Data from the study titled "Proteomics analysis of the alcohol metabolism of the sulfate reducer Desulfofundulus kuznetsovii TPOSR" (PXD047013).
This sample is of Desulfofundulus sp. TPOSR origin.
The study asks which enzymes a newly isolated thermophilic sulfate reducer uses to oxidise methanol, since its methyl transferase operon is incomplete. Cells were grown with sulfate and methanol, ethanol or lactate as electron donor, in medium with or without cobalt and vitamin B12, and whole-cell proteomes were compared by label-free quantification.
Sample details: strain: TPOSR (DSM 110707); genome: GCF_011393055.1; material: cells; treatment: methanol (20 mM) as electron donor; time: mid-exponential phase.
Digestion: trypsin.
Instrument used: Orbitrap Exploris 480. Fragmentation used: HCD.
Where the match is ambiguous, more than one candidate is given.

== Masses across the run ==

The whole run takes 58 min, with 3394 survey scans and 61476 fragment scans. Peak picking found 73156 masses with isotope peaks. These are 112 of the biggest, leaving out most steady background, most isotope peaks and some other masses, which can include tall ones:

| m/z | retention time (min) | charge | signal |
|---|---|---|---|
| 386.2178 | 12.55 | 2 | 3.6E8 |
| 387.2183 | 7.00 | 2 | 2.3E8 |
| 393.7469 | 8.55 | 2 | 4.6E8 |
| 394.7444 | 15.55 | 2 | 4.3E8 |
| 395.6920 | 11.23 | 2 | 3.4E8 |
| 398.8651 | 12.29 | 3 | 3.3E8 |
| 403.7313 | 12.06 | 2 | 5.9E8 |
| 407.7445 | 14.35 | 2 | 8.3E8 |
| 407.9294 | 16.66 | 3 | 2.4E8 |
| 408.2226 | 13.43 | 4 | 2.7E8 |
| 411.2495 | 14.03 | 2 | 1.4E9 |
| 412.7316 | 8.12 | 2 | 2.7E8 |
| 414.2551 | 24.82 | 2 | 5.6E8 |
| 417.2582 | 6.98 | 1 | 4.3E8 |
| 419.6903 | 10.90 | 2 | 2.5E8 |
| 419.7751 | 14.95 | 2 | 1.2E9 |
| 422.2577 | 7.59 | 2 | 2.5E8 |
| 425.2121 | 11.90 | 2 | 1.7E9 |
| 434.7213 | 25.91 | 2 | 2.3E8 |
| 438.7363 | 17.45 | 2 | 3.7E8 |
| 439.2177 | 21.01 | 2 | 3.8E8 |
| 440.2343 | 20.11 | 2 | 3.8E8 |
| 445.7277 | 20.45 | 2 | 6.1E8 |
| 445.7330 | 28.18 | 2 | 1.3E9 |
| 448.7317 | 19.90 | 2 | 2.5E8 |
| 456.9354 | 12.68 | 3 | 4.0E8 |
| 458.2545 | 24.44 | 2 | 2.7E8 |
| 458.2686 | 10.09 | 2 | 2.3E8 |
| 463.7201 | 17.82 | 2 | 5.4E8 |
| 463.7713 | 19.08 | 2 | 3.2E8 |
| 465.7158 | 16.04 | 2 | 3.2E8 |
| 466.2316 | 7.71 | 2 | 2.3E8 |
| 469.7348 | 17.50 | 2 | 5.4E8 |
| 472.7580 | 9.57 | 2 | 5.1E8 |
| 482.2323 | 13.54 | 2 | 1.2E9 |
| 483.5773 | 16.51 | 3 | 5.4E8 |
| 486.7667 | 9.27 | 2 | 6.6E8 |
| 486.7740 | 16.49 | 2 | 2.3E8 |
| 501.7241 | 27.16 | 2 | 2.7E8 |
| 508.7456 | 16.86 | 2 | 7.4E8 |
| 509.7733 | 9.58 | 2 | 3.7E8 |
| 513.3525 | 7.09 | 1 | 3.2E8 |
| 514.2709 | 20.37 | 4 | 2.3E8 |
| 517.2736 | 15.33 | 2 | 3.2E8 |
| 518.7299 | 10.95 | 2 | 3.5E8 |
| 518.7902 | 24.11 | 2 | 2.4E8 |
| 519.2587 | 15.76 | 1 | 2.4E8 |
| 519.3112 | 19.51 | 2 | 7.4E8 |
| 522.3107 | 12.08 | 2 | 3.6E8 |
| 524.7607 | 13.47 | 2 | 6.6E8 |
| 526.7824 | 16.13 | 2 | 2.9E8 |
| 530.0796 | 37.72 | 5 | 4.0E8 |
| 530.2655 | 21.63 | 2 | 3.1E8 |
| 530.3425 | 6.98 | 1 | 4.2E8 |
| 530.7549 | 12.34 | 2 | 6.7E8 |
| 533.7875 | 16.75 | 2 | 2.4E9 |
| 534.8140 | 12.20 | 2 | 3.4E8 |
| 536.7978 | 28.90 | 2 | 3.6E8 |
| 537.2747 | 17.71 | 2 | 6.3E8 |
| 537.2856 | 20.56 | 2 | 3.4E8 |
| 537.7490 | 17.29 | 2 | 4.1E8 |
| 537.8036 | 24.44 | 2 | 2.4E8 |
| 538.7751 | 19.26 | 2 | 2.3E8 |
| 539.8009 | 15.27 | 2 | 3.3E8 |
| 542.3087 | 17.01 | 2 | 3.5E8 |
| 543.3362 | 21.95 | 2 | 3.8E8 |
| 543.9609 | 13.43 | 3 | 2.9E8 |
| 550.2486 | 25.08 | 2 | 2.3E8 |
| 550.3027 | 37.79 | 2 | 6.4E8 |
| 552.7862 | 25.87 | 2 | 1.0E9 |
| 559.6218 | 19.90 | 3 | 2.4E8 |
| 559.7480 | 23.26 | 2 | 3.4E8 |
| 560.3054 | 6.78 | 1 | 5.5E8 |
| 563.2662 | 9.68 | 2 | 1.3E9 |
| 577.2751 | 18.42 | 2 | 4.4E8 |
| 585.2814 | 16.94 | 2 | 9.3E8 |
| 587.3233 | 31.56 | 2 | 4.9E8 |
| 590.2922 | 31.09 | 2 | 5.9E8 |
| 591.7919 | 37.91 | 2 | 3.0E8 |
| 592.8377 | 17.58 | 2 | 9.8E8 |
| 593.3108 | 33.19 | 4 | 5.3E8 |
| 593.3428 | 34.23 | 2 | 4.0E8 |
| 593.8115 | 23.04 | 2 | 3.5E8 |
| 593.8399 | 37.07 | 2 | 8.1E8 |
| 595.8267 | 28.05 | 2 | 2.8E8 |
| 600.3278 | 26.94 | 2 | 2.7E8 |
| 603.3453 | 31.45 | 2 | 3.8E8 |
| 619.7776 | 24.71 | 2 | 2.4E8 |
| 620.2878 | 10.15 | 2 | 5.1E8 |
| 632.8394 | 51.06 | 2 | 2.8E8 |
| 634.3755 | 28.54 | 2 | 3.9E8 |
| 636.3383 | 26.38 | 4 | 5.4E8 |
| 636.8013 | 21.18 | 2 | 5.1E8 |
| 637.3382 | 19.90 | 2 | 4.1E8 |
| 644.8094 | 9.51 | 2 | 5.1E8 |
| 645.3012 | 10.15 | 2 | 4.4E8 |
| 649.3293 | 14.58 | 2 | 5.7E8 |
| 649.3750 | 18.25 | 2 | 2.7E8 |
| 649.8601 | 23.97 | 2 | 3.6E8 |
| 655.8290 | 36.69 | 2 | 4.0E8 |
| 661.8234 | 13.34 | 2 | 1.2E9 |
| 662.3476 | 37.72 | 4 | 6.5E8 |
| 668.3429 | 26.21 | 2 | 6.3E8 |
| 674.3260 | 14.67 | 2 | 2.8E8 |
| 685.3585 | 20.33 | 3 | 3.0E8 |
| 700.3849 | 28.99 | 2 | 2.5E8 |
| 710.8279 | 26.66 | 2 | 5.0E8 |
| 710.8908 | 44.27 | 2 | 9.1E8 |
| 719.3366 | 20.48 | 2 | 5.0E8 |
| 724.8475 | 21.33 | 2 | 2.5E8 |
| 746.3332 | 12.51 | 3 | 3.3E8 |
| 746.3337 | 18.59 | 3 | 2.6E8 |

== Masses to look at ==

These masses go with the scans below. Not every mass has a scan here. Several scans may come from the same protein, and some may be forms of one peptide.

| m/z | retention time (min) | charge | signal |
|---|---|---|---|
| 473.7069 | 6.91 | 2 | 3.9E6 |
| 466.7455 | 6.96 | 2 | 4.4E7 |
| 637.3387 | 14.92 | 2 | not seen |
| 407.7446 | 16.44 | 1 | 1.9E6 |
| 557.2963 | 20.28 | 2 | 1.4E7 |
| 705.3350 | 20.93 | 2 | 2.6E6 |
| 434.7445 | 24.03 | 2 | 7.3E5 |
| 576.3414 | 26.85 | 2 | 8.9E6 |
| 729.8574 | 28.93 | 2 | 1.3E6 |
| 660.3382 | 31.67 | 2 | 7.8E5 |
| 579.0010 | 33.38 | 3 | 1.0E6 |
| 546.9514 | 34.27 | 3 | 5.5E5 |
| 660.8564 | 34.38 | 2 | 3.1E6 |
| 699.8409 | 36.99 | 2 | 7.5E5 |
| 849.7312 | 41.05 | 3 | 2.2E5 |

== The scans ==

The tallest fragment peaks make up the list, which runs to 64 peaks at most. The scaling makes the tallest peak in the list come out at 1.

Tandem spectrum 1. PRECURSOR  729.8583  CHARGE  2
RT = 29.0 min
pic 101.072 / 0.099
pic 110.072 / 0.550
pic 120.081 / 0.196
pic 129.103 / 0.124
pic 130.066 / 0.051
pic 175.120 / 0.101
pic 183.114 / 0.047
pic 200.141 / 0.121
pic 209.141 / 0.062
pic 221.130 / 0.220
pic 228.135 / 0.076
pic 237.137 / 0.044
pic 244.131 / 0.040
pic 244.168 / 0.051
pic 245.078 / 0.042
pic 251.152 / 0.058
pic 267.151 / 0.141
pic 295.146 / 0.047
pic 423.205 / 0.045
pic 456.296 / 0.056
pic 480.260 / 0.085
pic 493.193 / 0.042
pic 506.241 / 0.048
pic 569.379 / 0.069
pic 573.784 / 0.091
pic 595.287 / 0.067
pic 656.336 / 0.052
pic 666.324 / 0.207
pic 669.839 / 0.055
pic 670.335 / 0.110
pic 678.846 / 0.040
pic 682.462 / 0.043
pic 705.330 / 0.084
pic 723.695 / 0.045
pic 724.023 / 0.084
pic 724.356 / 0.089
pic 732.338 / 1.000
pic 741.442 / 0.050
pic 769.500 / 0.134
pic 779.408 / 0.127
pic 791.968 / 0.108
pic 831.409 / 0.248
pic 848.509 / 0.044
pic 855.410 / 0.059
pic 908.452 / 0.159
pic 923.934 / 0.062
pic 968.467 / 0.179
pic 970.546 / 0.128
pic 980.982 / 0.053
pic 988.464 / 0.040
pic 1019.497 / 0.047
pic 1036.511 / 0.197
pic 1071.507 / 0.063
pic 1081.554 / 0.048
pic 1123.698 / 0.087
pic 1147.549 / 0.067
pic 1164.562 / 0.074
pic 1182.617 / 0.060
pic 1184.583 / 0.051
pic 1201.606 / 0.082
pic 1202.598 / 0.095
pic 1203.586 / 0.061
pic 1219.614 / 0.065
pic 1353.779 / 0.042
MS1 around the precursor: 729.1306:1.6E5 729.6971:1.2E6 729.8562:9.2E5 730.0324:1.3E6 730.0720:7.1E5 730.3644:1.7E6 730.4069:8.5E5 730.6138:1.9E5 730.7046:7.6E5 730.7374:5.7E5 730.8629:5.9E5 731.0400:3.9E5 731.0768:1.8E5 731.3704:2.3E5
Fragment annotation: {"175.120": "y1 +R", "480.260": "y4 +AAY", "595.287": "y5 +D", "666.324": "y6 +A", "779.408": "y7 +I", "908.452": "y8 +E", "1036.511": "y9 +Q", "1164.562": "y10 +Q", "295.146": "b2 +FF", "423.205": "b3 +Q", "1147.549": "y10-NH3", "573.784": "y10-H2O++", "267.151": "a2", "101.072": "imm(Q)", "120.081": "imm(F)"}
Leading candidate: FFQQEIADAAYR
Reliability: 0.99
Protein: Methylmalonyl-CoA mutase, N-terminal domain (SAMN02745219_00704, A0A1M6CJN3, Desulfofundulus thermosubterraneus)

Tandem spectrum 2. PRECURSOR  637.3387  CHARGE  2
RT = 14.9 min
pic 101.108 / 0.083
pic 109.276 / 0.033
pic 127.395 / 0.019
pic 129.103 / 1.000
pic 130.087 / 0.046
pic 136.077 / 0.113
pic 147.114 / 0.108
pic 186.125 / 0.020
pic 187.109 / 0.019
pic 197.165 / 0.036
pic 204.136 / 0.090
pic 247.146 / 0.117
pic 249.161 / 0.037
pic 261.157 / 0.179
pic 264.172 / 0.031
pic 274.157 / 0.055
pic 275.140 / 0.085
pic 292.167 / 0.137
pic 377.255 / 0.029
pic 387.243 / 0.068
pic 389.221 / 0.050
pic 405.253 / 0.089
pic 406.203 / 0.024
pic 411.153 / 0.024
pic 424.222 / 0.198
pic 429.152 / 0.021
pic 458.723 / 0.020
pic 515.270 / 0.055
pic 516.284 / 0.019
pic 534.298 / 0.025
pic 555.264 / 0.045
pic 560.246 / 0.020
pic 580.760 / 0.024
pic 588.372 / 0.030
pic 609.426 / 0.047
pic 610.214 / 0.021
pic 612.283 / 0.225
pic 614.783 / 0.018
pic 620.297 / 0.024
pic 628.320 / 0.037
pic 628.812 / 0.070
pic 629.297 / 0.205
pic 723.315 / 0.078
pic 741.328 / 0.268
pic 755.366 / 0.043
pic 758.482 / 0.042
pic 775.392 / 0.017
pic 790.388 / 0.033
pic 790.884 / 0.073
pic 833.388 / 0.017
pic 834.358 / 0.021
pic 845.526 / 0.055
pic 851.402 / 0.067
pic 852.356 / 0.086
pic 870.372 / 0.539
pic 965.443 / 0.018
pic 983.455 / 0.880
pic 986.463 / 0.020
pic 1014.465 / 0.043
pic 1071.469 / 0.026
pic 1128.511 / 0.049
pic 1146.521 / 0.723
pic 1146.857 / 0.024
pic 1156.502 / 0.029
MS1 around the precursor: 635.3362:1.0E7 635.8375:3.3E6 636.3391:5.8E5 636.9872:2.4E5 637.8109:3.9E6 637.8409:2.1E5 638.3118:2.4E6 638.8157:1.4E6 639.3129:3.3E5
Fragment annotation: no ion series assigned
Leading candidate: unidentified
Some peaks fit a peptide that may have been co-isolated: KYIEEGMYGGK [z=2] - y1 147.114, y2 204.136, y3 261.157, b2 292.167, b3 405.253, y4 424.222, y6 612.283, y7 741.328, b7 851.402, y8 870.372, y9 983.455, b8 1014.465, y10 1146.521

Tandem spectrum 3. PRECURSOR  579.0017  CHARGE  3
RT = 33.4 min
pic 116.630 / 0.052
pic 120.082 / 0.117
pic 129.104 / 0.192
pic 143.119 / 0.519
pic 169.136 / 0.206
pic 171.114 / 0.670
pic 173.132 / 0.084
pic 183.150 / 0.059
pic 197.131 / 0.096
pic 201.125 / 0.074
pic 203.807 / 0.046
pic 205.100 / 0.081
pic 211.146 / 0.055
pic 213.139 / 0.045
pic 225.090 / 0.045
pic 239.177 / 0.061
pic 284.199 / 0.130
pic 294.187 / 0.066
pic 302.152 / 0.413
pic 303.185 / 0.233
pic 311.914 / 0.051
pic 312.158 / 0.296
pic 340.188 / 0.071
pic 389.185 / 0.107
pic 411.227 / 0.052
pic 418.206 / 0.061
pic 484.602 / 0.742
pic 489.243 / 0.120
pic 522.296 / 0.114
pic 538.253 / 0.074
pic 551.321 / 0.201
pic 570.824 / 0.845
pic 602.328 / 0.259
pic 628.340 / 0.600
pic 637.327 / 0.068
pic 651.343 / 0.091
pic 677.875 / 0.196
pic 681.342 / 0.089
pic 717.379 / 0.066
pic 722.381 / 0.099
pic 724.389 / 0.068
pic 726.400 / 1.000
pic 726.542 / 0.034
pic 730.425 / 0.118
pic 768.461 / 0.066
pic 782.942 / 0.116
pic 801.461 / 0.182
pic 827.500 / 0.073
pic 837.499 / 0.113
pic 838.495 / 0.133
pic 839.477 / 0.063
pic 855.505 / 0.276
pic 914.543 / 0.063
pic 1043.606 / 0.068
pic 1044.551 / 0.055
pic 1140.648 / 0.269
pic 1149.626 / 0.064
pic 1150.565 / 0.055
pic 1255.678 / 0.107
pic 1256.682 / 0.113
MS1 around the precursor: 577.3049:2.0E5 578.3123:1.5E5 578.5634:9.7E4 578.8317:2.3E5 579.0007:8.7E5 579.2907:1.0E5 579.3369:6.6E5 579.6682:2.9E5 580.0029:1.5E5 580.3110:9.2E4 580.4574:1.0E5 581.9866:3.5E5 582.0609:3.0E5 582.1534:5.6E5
Fragment annotation: {"418.206": "y4", "489.243": "y5 +A", "602.328": "y6 +L", "730.425": "y7 +K", "801.461": "y8 +A", "914.543": "y9 +L", "522.296": "y10++ +E", "1140.648": "y11 +P", "570.824": "y11++", "1255.678": "y12 +D", "628.340": "y12++", "677.875": "y13++ +V", "726.400": "y14++ +P", "484.602": "y14+++", "782.942": "y15++ +L", "171.114": "b2 +AV", "284.199": "b3 +L", "143.119": "a2", "169.136": "int PV-CO", "183.150": "int LP-CO", "197.131": "int PV", "211.146": "int LP", "312.158": "int PVD", "340.188": "int PEL", "411.227": "int PELA", "538.253": "int PVDPE", "651.343": "int PVDPEL", "1256.682": "y12 13C"}
Leading candidate: AVLPVDPELAKLADAGR
Reliability: 0.99
Protein: Iron-sulfur cluster carrier protein (SAMN02745219_03435, A0A1M6MHC4, Desulfofundulus thermosubterraneus)

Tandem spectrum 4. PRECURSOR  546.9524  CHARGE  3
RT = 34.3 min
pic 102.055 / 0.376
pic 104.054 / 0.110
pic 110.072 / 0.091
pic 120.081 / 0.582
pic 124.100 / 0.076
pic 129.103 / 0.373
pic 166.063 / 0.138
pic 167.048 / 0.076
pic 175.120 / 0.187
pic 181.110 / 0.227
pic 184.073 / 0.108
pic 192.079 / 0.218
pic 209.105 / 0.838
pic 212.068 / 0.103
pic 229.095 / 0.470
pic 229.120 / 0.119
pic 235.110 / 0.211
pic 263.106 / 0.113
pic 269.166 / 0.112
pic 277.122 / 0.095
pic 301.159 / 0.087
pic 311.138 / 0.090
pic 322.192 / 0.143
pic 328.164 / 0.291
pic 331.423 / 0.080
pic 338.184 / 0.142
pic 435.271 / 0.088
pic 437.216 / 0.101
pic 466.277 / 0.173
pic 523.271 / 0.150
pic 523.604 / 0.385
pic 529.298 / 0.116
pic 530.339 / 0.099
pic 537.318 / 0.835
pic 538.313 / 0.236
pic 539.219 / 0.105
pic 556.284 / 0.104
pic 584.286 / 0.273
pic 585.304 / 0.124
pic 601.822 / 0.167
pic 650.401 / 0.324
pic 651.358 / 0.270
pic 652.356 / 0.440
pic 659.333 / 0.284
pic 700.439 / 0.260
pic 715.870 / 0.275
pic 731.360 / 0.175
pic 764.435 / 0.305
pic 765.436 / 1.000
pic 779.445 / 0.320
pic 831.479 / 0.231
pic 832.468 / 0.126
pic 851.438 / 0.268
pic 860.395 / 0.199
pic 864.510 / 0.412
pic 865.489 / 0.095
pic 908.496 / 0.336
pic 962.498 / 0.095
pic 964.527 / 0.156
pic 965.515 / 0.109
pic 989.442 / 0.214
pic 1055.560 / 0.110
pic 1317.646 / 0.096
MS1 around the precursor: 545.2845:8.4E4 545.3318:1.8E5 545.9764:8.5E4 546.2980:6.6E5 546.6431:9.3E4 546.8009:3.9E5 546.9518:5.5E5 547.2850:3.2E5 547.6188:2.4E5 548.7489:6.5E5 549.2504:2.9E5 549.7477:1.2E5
Fragment annotation: {"175.120": "y1 +R", "338.184": "y2 +Y", "466.277": "y3 +K", "537.318": "y4 +A", "269.166": "y4++", "650.401": "y5 +I", "779.445": "y6 +E", "908.496": "y7 +E", "1055.560": "y8 +F", "601.822": "y9++ +F", "1317.646": "y10 +D", "659.333": "y10++", "715.870": "y11++ +I", "523.271": "y12+++ +H", "209.105": "b2 +AH", "322.192": "b3 +I", "437.216": "b4 +D", "584.286": "b5 +F", "731.360": "b6 +F", "860.395": "b7 +E", "989.442": "b8 +E", "181.110": "a2", "229.120": "int ID", "235.110": "int DF-CO", "263.106": "int DF", "277.122": "int FE", "539.219": "int DFFE", "102.055": "imm(E)", "110.072": "imm(H)", "120.081": "imm(F)"}
Leading candidate: AHIDFFEEIAKYR
Reliability: 0.99
Protein: Methylmalonyl-CoA mutase, N-terminal domain (SAMN02745219_00704, A0A1M6CJN3, Desulfofundulus thermosubterraneus)

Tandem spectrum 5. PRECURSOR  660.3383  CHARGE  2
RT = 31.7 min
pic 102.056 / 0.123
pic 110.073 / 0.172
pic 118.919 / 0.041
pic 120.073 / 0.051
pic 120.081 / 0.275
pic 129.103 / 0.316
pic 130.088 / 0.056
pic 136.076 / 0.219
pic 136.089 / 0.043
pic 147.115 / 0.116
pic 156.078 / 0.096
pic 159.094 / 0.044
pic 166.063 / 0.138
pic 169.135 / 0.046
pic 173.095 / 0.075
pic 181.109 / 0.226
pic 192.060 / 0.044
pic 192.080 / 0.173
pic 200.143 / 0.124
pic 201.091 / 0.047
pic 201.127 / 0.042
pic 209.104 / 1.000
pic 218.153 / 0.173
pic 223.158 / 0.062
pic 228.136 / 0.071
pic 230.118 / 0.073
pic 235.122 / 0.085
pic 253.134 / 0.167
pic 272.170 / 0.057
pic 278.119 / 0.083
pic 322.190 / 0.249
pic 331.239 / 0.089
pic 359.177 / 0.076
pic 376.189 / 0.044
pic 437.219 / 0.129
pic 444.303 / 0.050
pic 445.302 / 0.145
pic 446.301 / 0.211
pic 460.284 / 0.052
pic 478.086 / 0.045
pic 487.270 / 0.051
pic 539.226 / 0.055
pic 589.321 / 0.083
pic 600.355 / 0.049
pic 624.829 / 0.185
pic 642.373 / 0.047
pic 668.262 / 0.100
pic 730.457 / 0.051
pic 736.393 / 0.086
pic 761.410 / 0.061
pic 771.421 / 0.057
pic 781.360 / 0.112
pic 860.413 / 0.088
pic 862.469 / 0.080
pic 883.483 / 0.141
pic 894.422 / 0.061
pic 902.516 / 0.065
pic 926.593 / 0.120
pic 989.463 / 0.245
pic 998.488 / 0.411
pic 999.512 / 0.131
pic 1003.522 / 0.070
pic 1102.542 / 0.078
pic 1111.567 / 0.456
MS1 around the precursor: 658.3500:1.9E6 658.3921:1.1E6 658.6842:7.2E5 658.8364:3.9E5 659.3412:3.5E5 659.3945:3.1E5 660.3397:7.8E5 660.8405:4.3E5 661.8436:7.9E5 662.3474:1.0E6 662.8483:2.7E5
Against scan 4, this peptide measures about 319.17 Da lighter. Recurring here: scan 4's b2, b3, b4, b7 and b8. Shifted by that mass: that scan's y7 to 589.321 (y5 here), y8 to 736.393 (y6 here), y10 to 998.488 (y8 here).
Fragment annotation: {"147.115": "y1 +K", "218.153": "y2 +A", "331.239": "y3 +I", "460.284": "y4 +E", "589.321": "y5 +E", "736.393": "y6 +F", "998.488": "y8 +DF", "1111.567": "y9 +I", "624.829": "y10++ +H", "209.104": "b2 +AH", "322.190": "b3 +I", "437.219": "b4 +D", "860.413": "b7 +FFE", "989.463": "b8 +E", "1102.542": "b9 +I", "129.103": "y1-H2O", "130.088": "y1-NH3", "200.143": "y2-H2O", "201.127": "y2-NH3", "181.109": "a2", "376.189": "int IDF", "102.056": "imm(E)", "110.073": "imm(H)", "120.081": "imm(F)"}
Leading candidate: AHIDFFEEIAK
Reliability: 0.99
Protein: Methylmalonyl-CoA mutase, N-terminal domain (SAMN02745219_00704, A0A1M6CJN3, Desulfofundulus thermosubterraneus)

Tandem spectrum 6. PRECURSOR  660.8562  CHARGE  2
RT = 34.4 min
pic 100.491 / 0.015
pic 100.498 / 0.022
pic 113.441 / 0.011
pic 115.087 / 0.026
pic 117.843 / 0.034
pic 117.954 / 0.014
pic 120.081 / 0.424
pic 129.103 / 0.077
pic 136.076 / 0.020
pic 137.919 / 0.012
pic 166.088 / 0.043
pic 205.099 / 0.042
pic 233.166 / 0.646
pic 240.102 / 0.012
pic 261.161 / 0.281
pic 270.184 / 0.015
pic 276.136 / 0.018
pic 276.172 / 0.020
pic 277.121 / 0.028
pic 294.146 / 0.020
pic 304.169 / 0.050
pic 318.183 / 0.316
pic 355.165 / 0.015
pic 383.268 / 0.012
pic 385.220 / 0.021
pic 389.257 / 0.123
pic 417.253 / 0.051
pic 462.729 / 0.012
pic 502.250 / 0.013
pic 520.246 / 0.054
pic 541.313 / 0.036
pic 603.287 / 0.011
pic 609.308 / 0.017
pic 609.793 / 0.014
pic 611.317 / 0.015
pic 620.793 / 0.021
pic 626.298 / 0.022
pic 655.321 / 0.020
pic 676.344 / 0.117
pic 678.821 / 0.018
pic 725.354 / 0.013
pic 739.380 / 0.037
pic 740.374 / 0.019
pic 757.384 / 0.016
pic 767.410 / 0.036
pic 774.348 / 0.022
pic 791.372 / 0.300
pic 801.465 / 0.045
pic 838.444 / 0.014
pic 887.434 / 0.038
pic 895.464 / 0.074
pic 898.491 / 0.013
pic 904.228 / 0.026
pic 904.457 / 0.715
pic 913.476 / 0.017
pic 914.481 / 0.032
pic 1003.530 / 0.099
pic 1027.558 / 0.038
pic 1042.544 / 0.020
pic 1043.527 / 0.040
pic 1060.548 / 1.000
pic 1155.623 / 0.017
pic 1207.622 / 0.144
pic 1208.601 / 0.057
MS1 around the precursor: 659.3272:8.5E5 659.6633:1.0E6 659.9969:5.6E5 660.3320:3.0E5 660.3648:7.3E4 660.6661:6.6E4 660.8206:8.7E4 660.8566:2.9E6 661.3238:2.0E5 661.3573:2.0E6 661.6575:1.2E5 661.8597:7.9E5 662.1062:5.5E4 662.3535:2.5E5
Fragment annotation: {"166.088": "y1 +F", "294.146": "y2 +Q", "520.246": "y4 +PE", "676.344": "y5 +R", "791.372": "y6 +D", "904.457": "y7 +L", "1003.530": "y8 +V", "1060.548": "y9 +G", "1207.622": "y10 +F", "261.161": "b2 +IF", "318.183": "b3 +G", "417.253": "b4 +V", "801.465": "b7 +LDR", "1027.558": "b9 +PE", "1155.623": "b10 +Q", "276.136": "y2-H2O", "277.121": "y2-NH3", "774.348": "y6-NH3", "887.434": "y7-NH3", "1042.544": "y9-H2O", "1043.527": "y9-NH3", "233.166": "a2", "389.257": "a4", "205.099": "int FG", "270.184": "int GVL", "304.169": "int FGV", "355.165": "int PEQ", "385.220": "int LDR", "120.081": "imm(F)"}
Leading candidate: IFGVLDRPEQF
Reliability: 0.75
Alternative assignments: something unlisted - 0.25

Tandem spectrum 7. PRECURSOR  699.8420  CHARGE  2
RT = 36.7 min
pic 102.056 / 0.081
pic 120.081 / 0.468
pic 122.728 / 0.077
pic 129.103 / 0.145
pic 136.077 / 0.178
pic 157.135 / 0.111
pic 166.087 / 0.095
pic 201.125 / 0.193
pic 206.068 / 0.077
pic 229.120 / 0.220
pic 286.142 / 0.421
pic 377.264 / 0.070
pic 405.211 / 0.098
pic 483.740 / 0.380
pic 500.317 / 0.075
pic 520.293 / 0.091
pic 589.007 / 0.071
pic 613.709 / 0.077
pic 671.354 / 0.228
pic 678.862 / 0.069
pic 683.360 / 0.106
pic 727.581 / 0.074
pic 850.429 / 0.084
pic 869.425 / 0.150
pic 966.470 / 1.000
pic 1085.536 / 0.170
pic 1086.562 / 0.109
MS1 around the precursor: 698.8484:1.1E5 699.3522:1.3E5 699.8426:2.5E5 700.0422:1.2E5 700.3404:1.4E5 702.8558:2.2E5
Fragment annotation: {"520.293": "y4", "683.360": "y5 +Y", "869.425": "y7 +GE", "966.470": "y8 +P", "483.740": "y8++", "229.120": "b2 +DL", "286.142": "b3 +G", "201.125": "a2", "102.056": "imm(E)", "120.081": "imm(F)", "136.077": "imm(Y)"}
Leading candidate: DLGFPGEYPFTR
Reliability: 0.99
Protein: Methylmalonyl-CoA mutase, N-terminal domain (SAMN02745219_00704, A0A1M6CJN3, Desulfofundulus thermosubterraneus)

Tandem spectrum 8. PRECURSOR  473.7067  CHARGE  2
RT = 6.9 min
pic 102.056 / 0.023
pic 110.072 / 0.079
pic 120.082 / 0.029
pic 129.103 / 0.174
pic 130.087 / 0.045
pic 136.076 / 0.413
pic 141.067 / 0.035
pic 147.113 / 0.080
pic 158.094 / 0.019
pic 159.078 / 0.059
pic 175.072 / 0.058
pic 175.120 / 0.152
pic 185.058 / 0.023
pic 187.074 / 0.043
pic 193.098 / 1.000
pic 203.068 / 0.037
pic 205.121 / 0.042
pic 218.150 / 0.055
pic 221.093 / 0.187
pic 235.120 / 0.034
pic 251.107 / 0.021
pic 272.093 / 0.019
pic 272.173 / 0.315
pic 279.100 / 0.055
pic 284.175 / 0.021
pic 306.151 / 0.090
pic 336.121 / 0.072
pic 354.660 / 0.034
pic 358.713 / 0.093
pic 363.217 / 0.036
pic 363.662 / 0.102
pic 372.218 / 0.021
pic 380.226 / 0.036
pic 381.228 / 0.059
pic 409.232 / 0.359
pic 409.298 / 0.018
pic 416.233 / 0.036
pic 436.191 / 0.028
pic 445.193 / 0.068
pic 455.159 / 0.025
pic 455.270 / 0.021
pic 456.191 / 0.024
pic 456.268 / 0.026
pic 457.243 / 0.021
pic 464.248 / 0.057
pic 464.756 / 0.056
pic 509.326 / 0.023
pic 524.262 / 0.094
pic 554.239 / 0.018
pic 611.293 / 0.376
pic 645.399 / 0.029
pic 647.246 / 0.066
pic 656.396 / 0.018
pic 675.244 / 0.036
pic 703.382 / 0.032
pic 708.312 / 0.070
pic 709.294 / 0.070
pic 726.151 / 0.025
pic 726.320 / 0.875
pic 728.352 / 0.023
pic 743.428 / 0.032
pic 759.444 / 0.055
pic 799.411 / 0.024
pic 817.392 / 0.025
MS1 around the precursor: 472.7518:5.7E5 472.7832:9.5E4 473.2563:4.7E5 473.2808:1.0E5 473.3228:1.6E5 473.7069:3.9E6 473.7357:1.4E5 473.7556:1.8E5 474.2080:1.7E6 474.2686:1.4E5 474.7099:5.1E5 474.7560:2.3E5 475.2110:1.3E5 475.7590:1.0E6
Fragment annotation: {"175.120": "y1 +R", "272.173": "y2 +P", "409.232": "y3 +H", "524.262": "y4 +D", "611.293": "y5 +S", "306.151": "y5++", "726.320": "y6 +D", "363.662": "y6++", "445.193": "y7++ +Y", "221.093": "b2 +GY", "336.121": "b3 +D", "675.244": "b6 +SDH", "158.094": "y1-NH3", "708.312": "y6-H2O", "709.294": "y6-NH3", "354.660": "y6-H2O++", "436.191": "y7-H2O++", "193.098": "a2", "647.246": "a6", "175.072": "int DS-CO", "185.058": "int DS-H2O", "203.068": "int DS", "235.120": "int HP", "279.100": "int YD", "110.072": "imm(H)", "136.076": "imm(Y)"}
Leading candidate: GYDSDHPR
Reliability: 0.99
Protein: Methylmalonyl-CoA mutase, N-terminal domain (SAMN02745219_00704, A0A1M6CJN3, Desulfofundulus thermosubterraneus)

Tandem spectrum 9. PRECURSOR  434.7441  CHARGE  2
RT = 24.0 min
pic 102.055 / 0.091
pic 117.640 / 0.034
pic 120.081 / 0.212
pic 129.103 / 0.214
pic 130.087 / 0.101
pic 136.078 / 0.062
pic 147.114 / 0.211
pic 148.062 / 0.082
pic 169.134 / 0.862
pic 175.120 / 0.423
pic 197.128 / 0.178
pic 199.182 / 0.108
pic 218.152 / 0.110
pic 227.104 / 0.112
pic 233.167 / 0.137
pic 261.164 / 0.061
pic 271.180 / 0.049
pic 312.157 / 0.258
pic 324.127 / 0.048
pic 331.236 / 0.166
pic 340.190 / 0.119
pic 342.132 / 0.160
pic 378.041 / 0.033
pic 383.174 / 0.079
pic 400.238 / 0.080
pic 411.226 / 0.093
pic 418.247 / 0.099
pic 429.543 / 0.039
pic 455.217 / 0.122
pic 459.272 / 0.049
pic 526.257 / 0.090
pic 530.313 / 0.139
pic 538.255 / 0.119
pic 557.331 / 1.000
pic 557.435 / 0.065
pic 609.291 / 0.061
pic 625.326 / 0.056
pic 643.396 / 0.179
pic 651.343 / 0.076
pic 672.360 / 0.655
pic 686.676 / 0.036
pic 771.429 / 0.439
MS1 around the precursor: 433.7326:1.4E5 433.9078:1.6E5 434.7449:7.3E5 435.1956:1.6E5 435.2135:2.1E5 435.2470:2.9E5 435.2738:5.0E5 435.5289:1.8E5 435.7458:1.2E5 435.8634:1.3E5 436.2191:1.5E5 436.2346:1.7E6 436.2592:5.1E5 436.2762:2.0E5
Fragment annotation: {"147.114": "y1 +K", "218.152": "y2 +A", "331.236": "y3 +L", "557.331": "y5 +PE", "672.360": "y6 +D", "771.429": "y7 +V", "197.128": "b2 +PV", "312.157": "b3 +D", "538.255": "b5 +PE", "651.343": "b6 +L", "129.103": "y1-H2O", "130.087": "y1-NH3", "169.134": "a2", "227.104": "int PE", "340.190": "int PEL", "342.132": "int DPE", "411.226": "int PELA", "455.217": "int DPEL", "102.055": "imm(E)"}
Leading candidate: PVDPELAK
Reliability: 0.99
Protein: Iron-sulfur cluster carrier protein (SAMN02745219_03435, A0A1M6MHC4, Desulfofundulus thermosubterraneus)

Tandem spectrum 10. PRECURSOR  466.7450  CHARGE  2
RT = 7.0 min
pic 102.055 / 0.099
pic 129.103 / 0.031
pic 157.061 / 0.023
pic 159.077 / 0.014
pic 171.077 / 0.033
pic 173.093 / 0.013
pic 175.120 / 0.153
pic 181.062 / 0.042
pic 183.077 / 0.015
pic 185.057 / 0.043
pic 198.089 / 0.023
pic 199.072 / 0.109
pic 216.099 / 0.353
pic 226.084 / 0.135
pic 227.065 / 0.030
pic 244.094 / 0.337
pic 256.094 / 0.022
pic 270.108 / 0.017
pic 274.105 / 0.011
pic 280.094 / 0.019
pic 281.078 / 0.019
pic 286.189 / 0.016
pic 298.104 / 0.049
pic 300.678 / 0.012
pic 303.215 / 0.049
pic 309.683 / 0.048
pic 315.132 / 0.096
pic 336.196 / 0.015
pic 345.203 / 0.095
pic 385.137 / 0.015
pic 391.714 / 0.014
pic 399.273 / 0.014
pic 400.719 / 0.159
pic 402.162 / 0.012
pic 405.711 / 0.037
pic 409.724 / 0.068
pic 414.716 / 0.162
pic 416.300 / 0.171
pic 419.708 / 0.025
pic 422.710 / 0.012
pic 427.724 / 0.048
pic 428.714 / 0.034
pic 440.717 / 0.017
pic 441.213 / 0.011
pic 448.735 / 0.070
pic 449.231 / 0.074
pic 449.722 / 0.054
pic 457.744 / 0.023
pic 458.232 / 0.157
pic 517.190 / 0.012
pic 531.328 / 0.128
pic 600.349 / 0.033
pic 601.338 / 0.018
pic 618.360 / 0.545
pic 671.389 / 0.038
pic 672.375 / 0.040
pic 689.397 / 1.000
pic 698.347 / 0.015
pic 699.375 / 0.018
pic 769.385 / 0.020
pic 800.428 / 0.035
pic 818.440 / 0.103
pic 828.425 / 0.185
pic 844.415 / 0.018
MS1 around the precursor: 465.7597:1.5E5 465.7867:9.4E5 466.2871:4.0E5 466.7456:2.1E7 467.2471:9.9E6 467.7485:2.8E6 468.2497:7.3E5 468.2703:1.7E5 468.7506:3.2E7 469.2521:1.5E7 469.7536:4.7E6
Fragment annotation: {"303.215": "y2 +RK", "416.300": "y3 +I", "531.328": "y4 +D", "618.360": "y5 +S", "309.683": "y5++", "689.397": "y6 +A", "345.203": "y6++", "818.440": "y7 +E", "409.724": "y7++", "244.094": "b2 +NE", "315.132": "b3 +A", "402.162": "b4 +S", "517.190": "b5 +D", "129.103": "y1-H2O", "286.189": "y2-NH3", "399.273": "y3-NH3", "600.349": "y5-H2O", "601.338": "y5-NH3", "300.678": "y5-H2O++", "671.389": "y6-H2O", "672.375": "y6-NH3", "336.196": "y6-H2O++", "800.428": "y7-H2O", "400.719": "y7-H2O++", "226.084": "b2-H2O", "227.065": "b2-NH3", "298.104": "b3-NH3", "385.137": "b4-NH3", "216.099": "a2", "457.744": "precursor-H2O++", "458.232": "precursor-NH3++", "159.077": "int AS", "256.094": "int ASD-H2O", "274.105": "int ASD", "102.055": "imm(E)"}
Leading candidate: NEASDIRK
Reliability: 0.99
Protein: Iron-sulfur cluster carrier protein (SAMN02745219_03435, A0A1M6MHC4, Desulfofundulus thermosubterraneus)

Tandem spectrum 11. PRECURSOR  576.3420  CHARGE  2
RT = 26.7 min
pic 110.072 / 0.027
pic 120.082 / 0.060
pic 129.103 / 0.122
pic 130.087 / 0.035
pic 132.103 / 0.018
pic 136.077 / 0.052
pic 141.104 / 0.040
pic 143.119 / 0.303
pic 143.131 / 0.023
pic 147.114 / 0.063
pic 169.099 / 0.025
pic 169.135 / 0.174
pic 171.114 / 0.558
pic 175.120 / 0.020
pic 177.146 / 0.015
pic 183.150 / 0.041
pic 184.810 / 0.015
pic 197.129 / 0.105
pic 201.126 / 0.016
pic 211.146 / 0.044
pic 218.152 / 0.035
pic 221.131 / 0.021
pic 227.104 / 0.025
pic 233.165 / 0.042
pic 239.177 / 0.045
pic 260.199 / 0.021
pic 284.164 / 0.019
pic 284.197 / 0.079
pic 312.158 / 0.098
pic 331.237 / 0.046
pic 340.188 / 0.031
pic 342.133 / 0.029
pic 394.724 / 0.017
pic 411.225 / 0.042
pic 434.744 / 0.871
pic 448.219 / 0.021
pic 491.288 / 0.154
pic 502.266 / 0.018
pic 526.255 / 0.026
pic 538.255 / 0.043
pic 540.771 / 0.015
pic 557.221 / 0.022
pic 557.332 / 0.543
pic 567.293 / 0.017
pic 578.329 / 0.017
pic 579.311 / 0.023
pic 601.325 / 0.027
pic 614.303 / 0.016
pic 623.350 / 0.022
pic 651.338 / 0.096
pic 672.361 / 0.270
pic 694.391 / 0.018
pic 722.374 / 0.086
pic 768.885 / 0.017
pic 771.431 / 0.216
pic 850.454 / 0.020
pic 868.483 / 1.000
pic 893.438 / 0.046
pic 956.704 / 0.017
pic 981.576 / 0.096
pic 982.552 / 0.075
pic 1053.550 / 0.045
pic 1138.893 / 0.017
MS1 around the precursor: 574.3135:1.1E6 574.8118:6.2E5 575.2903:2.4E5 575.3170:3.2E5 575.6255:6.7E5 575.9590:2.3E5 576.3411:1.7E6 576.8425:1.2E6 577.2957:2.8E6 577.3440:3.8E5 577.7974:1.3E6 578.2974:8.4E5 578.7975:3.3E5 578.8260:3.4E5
Against scan 9, the neutral mass is about 283.20 Da heavier. The peaks in common include scan 9's y1, y2, y3, y5, y6 and y7.
Fragment annotation: {"147.114": "y1 +K", "218.152": "y2 +A", "331.237": "y3 +L", "557.332": "y5 +PE", "672.361": "y6 +D", "771.431": "y7 +V", "868.483": "y8 +P", "434.744": "y8++", "981.576": "y9 +L", "491.288": "y9++", "171.114": "b2 +AV", "284.197": "b3 +L", "129.103": "y1-H2O", "130.087": "y1-NH3", "201.126": "y2-NH3", "143.119": "a2", "169.135": "int PV-CO", "183.150": "int LP-CO", "197.129": "int PV", "211.146": "int LP", "227.104": "int PE", "312.158": "int PVD", "340.188": "int PEL", "342.133": "int DPE", "411.225": "int PELA", "538.255": "int PVDPE", "651.338": "int PVDPEL"}
Leading candidate: AVLPVDPELAK
Reliability: 0.99
Protein: Iron-sulfur cluster carrier protein (SAMN02745219_03435, A0A1M6MHC4, Desulfofundulus thermosubterraneus)

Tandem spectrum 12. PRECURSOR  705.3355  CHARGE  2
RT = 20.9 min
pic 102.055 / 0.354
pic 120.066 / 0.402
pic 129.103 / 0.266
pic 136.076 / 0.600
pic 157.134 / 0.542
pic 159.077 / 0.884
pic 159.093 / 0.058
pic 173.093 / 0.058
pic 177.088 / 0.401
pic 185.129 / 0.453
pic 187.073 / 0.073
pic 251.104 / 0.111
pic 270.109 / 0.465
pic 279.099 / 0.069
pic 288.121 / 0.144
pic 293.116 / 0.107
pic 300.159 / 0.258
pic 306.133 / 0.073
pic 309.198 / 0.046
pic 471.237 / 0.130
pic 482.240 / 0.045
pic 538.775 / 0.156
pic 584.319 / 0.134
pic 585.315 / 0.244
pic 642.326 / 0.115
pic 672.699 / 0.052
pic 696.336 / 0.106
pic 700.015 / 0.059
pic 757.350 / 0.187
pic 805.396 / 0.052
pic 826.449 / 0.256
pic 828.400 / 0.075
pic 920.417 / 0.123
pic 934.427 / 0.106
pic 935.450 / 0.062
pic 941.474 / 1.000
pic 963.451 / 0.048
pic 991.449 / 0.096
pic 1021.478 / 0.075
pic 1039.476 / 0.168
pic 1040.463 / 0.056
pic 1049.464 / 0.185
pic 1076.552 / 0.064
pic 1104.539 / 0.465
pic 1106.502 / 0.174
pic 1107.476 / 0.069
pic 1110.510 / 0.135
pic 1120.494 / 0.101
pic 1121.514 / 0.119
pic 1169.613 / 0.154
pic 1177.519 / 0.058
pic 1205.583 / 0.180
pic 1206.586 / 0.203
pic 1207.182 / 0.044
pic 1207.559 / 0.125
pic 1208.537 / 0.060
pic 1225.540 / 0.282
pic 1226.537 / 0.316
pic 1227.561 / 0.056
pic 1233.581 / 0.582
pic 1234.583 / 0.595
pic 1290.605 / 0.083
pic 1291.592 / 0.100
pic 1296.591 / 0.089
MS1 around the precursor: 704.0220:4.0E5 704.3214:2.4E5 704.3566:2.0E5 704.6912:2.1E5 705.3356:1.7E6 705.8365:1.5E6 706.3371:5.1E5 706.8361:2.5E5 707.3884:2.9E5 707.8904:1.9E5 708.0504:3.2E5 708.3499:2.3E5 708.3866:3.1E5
Fragment annotation: {"120.066": "y1 +T", "177.088": "y2 +G", "306.133": "y3 +E", "1039.476": "y9", "1110.510": "y10 +A", "1225.540": "y11 +D", "185.129": "b2 +LA", "300.159": "b3 +D", "584.319": "b6 +AGR", "826.449": "b8 +IE", "941.474": "b9 +D", "471.237": "b9++", "1104.539": "b10 +Y", "1233.581": "b11 +E", "1290.605": "b12 +G", "102.055": "y1-H2O", "159.077": "y2-H2O", "288.121": "y3-H2O", "157.134": "a2", "1205.583": "a11", "696.336": "precursor-H2O++", "187.073": "int AD", "251.104": "int DY-CO", "279.099": "int DY", "293.116": "int YE", "136.076": "imm(Y)", "1206.586": "a11 13C", "1226.537": "y11 13C", "1234.583": "b11 13C"}
Leading candidate: LADAGRIEDYEGT
Reliability: 0.99
Protein: Iron-sulfur cluster carrier protein (SAMN02745219_03435, A0A1M6MHC4, Desulfofundulus thermosubterraneus)

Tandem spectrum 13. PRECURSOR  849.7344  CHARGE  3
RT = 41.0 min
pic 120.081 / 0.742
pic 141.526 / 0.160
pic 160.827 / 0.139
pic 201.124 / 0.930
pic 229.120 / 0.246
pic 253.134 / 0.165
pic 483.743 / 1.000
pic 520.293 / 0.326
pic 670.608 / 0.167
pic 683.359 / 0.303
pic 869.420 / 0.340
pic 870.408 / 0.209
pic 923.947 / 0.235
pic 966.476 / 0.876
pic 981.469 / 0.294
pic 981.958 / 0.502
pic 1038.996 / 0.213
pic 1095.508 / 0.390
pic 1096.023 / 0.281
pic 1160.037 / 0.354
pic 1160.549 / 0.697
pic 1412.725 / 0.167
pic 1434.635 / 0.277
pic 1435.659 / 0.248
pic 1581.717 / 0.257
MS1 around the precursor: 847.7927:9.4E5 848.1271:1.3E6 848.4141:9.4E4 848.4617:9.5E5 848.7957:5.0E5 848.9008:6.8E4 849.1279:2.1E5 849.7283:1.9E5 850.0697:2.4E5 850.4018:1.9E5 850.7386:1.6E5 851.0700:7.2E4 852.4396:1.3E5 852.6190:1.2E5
Compared with scan 7, this peptide measures about 1148.51 Da heavier. Recurring here: scan 7's b2, y4, y5, y7, y8 and y8++. Moved by the same mass: scan 7's b3 to 1434.635 (b12 here).
Fragment annotation: {"520.293": "y4", "683.359": "y5 +Y", "869.420": "y7 +GE", "966.476": "y8 +P", "483.743": "y8++", "923.947": "y15++", "981.469": "y16++ +D", "1095.508": "y18++ +DL", "1160.037": "y19++ +E", "229.120": "b2 +DI", "1434.635": "b12", "1581.717": "b13 +F", "201.124": "a2", "120.081": "imm(F)", "1160.549": "y19++ 13C"}
Leading candidate: DIEDLDYERDLGFPGEYPFTR
Reliability: 0.90
Protein: Methylmalonyl-CoA mutase, N-terminal domain (SAMN02745219_00704, A0A1M6CJN3, Desulfofundulus thermosubterraneus)

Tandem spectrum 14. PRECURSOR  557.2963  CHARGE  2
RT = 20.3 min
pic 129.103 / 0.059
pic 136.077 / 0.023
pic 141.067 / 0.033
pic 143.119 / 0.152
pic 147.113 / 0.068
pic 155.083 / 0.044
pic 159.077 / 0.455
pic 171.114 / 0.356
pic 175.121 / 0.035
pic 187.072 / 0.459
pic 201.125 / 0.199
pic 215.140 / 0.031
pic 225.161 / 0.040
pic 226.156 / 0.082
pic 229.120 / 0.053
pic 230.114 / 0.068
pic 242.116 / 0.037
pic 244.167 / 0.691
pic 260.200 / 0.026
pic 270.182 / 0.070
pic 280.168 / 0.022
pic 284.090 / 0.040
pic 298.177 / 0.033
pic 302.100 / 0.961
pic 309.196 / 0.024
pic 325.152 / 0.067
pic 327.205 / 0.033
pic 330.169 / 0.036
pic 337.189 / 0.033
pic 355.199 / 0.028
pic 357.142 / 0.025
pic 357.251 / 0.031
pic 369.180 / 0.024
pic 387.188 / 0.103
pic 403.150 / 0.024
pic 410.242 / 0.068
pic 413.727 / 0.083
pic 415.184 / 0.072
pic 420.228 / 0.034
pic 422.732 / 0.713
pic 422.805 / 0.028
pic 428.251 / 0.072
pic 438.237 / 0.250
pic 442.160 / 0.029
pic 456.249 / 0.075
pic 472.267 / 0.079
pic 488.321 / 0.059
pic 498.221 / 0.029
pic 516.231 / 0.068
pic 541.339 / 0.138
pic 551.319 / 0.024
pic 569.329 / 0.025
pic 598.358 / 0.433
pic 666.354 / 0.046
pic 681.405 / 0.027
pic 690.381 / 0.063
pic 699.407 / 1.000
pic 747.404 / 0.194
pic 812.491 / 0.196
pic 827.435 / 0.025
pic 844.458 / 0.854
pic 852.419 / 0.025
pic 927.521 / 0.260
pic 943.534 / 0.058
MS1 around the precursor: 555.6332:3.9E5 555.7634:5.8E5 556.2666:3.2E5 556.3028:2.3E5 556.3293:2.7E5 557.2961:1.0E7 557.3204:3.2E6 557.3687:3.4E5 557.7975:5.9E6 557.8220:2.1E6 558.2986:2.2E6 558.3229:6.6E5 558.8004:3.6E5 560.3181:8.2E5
Fragment annotation: {"147.113": "y1 +K", "244.167": "y2 +P", "357.251": "y3 +I", "541.339": "y5 +PS", "598.358": "y6 +G", "699.407": "y7 +T", "812.491": "y8 +I", "927.521": "y9 +D", "187.072": "b2 +DA", "302.100": "b3 +D", "415.184": "b4 +I", "516.231": "b5 +T", "129.103": "y1-H2O", "226.156": "y2-H2O", "284.090": "b3-H2O", "498.221": "b5-H2O", "852.419": "b9-H2O", "159.077": "a2", "387.188": "a4", "155.083": "int GP", "201.125": "int SI", "215.140": "int IT", "229.120": "int DI", "242.116": "int GPS", "280.168": "int PSI-H2O", "298.177": "int PSI", "330.169": "int DIT", "355.199": "int GPSI"}
Leading candidate: DADITGPSIPK
Reliability: 0.99
Protein: Iron-sulfur cluster carrier protein (SAMN02745219_03435, A0A1M6MHC4, Desulfofundulus thermosubterraneus)

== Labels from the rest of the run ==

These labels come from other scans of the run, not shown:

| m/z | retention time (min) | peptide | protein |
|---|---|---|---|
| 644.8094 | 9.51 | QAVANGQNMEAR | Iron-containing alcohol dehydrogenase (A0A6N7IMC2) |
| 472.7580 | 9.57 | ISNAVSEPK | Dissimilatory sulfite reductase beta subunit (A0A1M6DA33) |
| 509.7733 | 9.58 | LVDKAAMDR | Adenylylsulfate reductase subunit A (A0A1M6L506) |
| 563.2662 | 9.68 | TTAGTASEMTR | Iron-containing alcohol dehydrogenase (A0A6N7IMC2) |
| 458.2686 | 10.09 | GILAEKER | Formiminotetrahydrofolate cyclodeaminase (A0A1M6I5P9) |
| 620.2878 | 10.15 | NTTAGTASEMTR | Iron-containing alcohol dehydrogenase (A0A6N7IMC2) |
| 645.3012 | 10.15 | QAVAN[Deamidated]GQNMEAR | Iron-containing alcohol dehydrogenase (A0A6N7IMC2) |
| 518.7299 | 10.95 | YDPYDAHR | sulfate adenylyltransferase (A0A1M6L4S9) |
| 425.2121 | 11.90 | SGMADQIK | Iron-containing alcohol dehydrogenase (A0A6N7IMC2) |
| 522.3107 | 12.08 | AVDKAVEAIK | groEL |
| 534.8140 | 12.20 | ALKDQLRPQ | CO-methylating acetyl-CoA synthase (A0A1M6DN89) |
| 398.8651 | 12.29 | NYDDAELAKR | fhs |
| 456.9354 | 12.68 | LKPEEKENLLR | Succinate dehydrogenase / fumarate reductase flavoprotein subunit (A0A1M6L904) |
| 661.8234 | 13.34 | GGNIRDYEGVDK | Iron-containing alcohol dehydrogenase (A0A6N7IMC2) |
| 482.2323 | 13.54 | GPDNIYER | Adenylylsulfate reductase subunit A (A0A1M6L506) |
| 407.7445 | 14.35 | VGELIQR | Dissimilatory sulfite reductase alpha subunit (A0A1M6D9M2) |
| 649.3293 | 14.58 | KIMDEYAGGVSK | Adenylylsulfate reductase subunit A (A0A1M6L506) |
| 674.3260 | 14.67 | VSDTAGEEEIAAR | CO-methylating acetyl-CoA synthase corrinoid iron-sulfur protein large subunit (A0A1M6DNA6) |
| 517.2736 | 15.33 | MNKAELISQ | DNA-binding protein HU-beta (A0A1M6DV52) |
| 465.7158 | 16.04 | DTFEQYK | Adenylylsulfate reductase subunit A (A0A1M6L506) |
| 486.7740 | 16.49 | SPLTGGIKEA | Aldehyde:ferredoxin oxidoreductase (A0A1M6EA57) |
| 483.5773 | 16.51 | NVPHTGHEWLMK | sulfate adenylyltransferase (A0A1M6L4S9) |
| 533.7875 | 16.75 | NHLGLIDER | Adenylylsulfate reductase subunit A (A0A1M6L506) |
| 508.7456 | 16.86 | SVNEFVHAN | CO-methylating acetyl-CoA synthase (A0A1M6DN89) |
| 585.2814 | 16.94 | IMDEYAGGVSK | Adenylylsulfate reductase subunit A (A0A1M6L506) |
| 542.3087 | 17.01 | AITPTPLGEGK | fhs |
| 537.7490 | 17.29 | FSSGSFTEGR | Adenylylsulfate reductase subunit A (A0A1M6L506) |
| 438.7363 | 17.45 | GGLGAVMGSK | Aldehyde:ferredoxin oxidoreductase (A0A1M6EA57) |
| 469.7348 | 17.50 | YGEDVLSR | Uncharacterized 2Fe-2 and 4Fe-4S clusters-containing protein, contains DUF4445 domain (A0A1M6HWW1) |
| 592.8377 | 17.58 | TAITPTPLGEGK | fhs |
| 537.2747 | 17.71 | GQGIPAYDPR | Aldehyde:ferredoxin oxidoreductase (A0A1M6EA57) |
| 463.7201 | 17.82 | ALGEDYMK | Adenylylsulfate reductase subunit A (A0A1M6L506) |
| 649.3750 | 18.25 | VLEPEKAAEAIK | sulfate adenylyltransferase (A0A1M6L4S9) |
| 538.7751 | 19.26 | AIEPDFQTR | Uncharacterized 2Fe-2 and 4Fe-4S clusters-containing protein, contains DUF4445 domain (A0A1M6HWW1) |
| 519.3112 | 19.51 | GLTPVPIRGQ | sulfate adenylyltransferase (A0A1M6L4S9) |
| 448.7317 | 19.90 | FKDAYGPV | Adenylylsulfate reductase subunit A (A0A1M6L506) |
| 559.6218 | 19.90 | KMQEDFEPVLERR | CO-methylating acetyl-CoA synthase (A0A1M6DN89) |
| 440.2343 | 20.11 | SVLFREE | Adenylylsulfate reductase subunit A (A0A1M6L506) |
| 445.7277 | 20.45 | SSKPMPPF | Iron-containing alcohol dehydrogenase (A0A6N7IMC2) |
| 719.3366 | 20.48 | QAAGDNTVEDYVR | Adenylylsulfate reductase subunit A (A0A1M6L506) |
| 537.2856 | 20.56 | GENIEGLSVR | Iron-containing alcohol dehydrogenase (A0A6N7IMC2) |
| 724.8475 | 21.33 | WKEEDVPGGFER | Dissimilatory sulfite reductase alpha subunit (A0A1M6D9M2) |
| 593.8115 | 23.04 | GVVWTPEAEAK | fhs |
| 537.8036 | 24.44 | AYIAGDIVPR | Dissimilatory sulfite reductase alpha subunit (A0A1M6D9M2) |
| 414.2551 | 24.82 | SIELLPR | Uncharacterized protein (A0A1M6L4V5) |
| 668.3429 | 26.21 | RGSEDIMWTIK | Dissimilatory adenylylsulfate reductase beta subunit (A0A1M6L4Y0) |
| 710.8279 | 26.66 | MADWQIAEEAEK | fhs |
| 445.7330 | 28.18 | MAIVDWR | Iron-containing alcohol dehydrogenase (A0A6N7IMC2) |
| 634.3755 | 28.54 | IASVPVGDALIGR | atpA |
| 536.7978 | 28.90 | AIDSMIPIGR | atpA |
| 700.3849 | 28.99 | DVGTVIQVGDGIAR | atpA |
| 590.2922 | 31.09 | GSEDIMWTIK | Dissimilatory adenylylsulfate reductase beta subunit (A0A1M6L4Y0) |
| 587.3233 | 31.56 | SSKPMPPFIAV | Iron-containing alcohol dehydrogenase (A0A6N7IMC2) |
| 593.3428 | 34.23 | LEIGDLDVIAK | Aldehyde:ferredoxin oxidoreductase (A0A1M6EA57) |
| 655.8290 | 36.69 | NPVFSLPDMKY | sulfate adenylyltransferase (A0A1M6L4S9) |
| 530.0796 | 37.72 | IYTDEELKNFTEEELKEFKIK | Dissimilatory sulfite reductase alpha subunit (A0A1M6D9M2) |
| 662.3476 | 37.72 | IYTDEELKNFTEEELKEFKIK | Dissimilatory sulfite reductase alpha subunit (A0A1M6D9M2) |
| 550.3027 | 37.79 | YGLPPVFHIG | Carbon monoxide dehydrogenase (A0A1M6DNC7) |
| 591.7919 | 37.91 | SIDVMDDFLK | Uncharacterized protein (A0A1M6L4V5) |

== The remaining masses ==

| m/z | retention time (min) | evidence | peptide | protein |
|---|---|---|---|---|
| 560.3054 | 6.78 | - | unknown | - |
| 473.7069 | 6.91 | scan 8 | GYDSDHPR | Methylmalonyl-CoA mutase, N-terminal domain (A0A1M6CJN3) |
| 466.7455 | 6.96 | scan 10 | NEASDIRK | Iron-sulfur cluster carrier protein (A0A1M6MHC4) |
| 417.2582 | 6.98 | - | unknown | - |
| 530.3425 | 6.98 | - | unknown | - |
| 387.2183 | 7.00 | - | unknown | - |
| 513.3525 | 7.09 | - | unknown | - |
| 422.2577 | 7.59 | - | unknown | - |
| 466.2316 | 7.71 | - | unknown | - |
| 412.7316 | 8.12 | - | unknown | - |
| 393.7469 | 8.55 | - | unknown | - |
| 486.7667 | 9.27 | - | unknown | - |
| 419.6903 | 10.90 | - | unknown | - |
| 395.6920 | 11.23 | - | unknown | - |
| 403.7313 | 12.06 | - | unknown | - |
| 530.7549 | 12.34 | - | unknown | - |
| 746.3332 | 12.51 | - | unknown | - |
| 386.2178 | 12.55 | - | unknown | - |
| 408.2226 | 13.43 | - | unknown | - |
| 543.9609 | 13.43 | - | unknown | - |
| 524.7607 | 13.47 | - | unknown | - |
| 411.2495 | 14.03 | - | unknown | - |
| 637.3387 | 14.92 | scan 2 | unknown | - |
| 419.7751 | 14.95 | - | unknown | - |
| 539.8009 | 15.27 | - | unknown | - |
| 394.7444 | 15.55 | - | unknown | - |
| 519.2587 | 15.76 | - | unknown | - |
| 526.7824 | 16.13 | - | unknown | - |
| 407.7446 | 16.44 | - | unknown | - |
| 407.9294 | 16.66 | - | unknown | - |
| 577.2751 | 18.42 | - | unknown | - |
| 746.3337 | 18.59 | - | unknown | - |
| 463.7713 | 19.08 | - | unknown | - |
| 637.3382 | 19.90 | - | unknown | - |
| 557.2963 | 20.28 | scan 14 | DADITGPSIPK | Iron-sulfur cluster carrier protein (A0A1M6MHC4) |
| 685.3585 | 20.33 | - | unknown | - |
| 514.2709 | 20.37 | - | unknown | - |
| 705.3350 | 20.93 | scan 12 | LADAGRIEDYEGT | Iron-sulfur cluster carrier protein (A0A1M6MHC4) |
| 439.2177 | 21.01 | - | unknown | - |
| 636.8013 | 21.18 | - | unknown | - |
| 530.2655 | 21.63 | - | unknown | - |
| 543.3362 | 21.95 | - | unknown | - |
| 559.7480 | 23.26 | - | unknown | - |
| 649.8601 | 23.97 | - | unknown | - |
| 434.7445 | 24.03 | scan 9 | PVDPELAK | Iron-sulfur cluster carrier protein (A0A1M6MHC4) |
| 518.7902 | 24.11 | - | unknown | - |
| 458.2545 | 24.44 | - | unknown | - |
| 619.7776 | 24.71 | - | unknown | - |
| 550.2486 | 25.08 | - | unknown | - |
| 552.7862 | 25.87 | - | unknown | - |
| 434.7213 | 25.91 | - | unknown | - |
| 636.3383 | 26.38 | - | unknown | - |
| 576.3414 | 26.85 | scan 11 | AVLPVDPELAK | Iron-sulfur cluster carrier protein (A0A1M6MHC4) |
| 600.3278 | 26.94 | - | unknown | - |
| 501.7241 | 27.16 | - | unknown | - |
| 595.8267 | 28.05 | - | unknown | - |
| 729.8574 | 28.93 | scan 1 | FFQQEIADAAYR | Methylmalonyl-CoA mutase, N-terminal domain (A0A1M6CJN3) |
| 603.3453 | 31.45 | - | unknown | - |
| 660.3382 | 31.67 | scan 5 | AHIDFFEEIAK | Methylmalonyl-CoA mutase, N-terminal domain (A0A1M6CJN3) |
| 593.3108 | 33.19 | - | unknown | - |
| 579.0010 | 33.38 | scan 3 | AVLPVDPELAKLADAGR | Iron-sulfur cluster carrier protein (A0A1M6MHC4) |
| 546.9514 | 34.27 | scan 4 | AHIDFFEEIAKYR | Methylmalonyl-CoA mutase, N-terminal domain (A0A1M6CJN3) |
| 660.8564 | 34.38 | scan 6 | IFGVLDRPEQF (uncertain) | - |
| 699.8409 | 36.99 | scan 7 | DLGFPGEYPFTR | Methylmalonyl-CoA mutase, N-terminal domain (A0A1M6CJN3) |
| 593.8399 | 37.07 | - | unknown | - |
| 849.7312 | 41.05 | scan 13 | DIEDLDYERDLGFPGEYPFTR | Methylmalonyl-CoA mutase, N-terminal domain (A0A1M6CJN3) |
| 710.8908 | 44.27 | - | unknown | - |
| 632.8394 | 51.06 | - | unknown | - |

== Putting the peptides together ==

- Scans 1, 4, 5, 7, 8 and 13: 6 peptides of Methylmalonyl-CoA mutase, N-terminal domain (SAMN02745219_00704, A0A1M6CJN3, Desulfofundulus thermosubterraneus). These scans cover residues 45-65, 117-124, 283-295 and 435-446 of its 553 residues.
- Scans 3, 9, 10, 11, 12 and 14: 6 peptides of Iron-sulfur cluster carrier protein (SAMN02745219_03435, A0A1M6MHC4, Desulfofundulus thermosubterraneus). These scans cover residues 31-38, 73-83 and 241-264 of its 283 residues.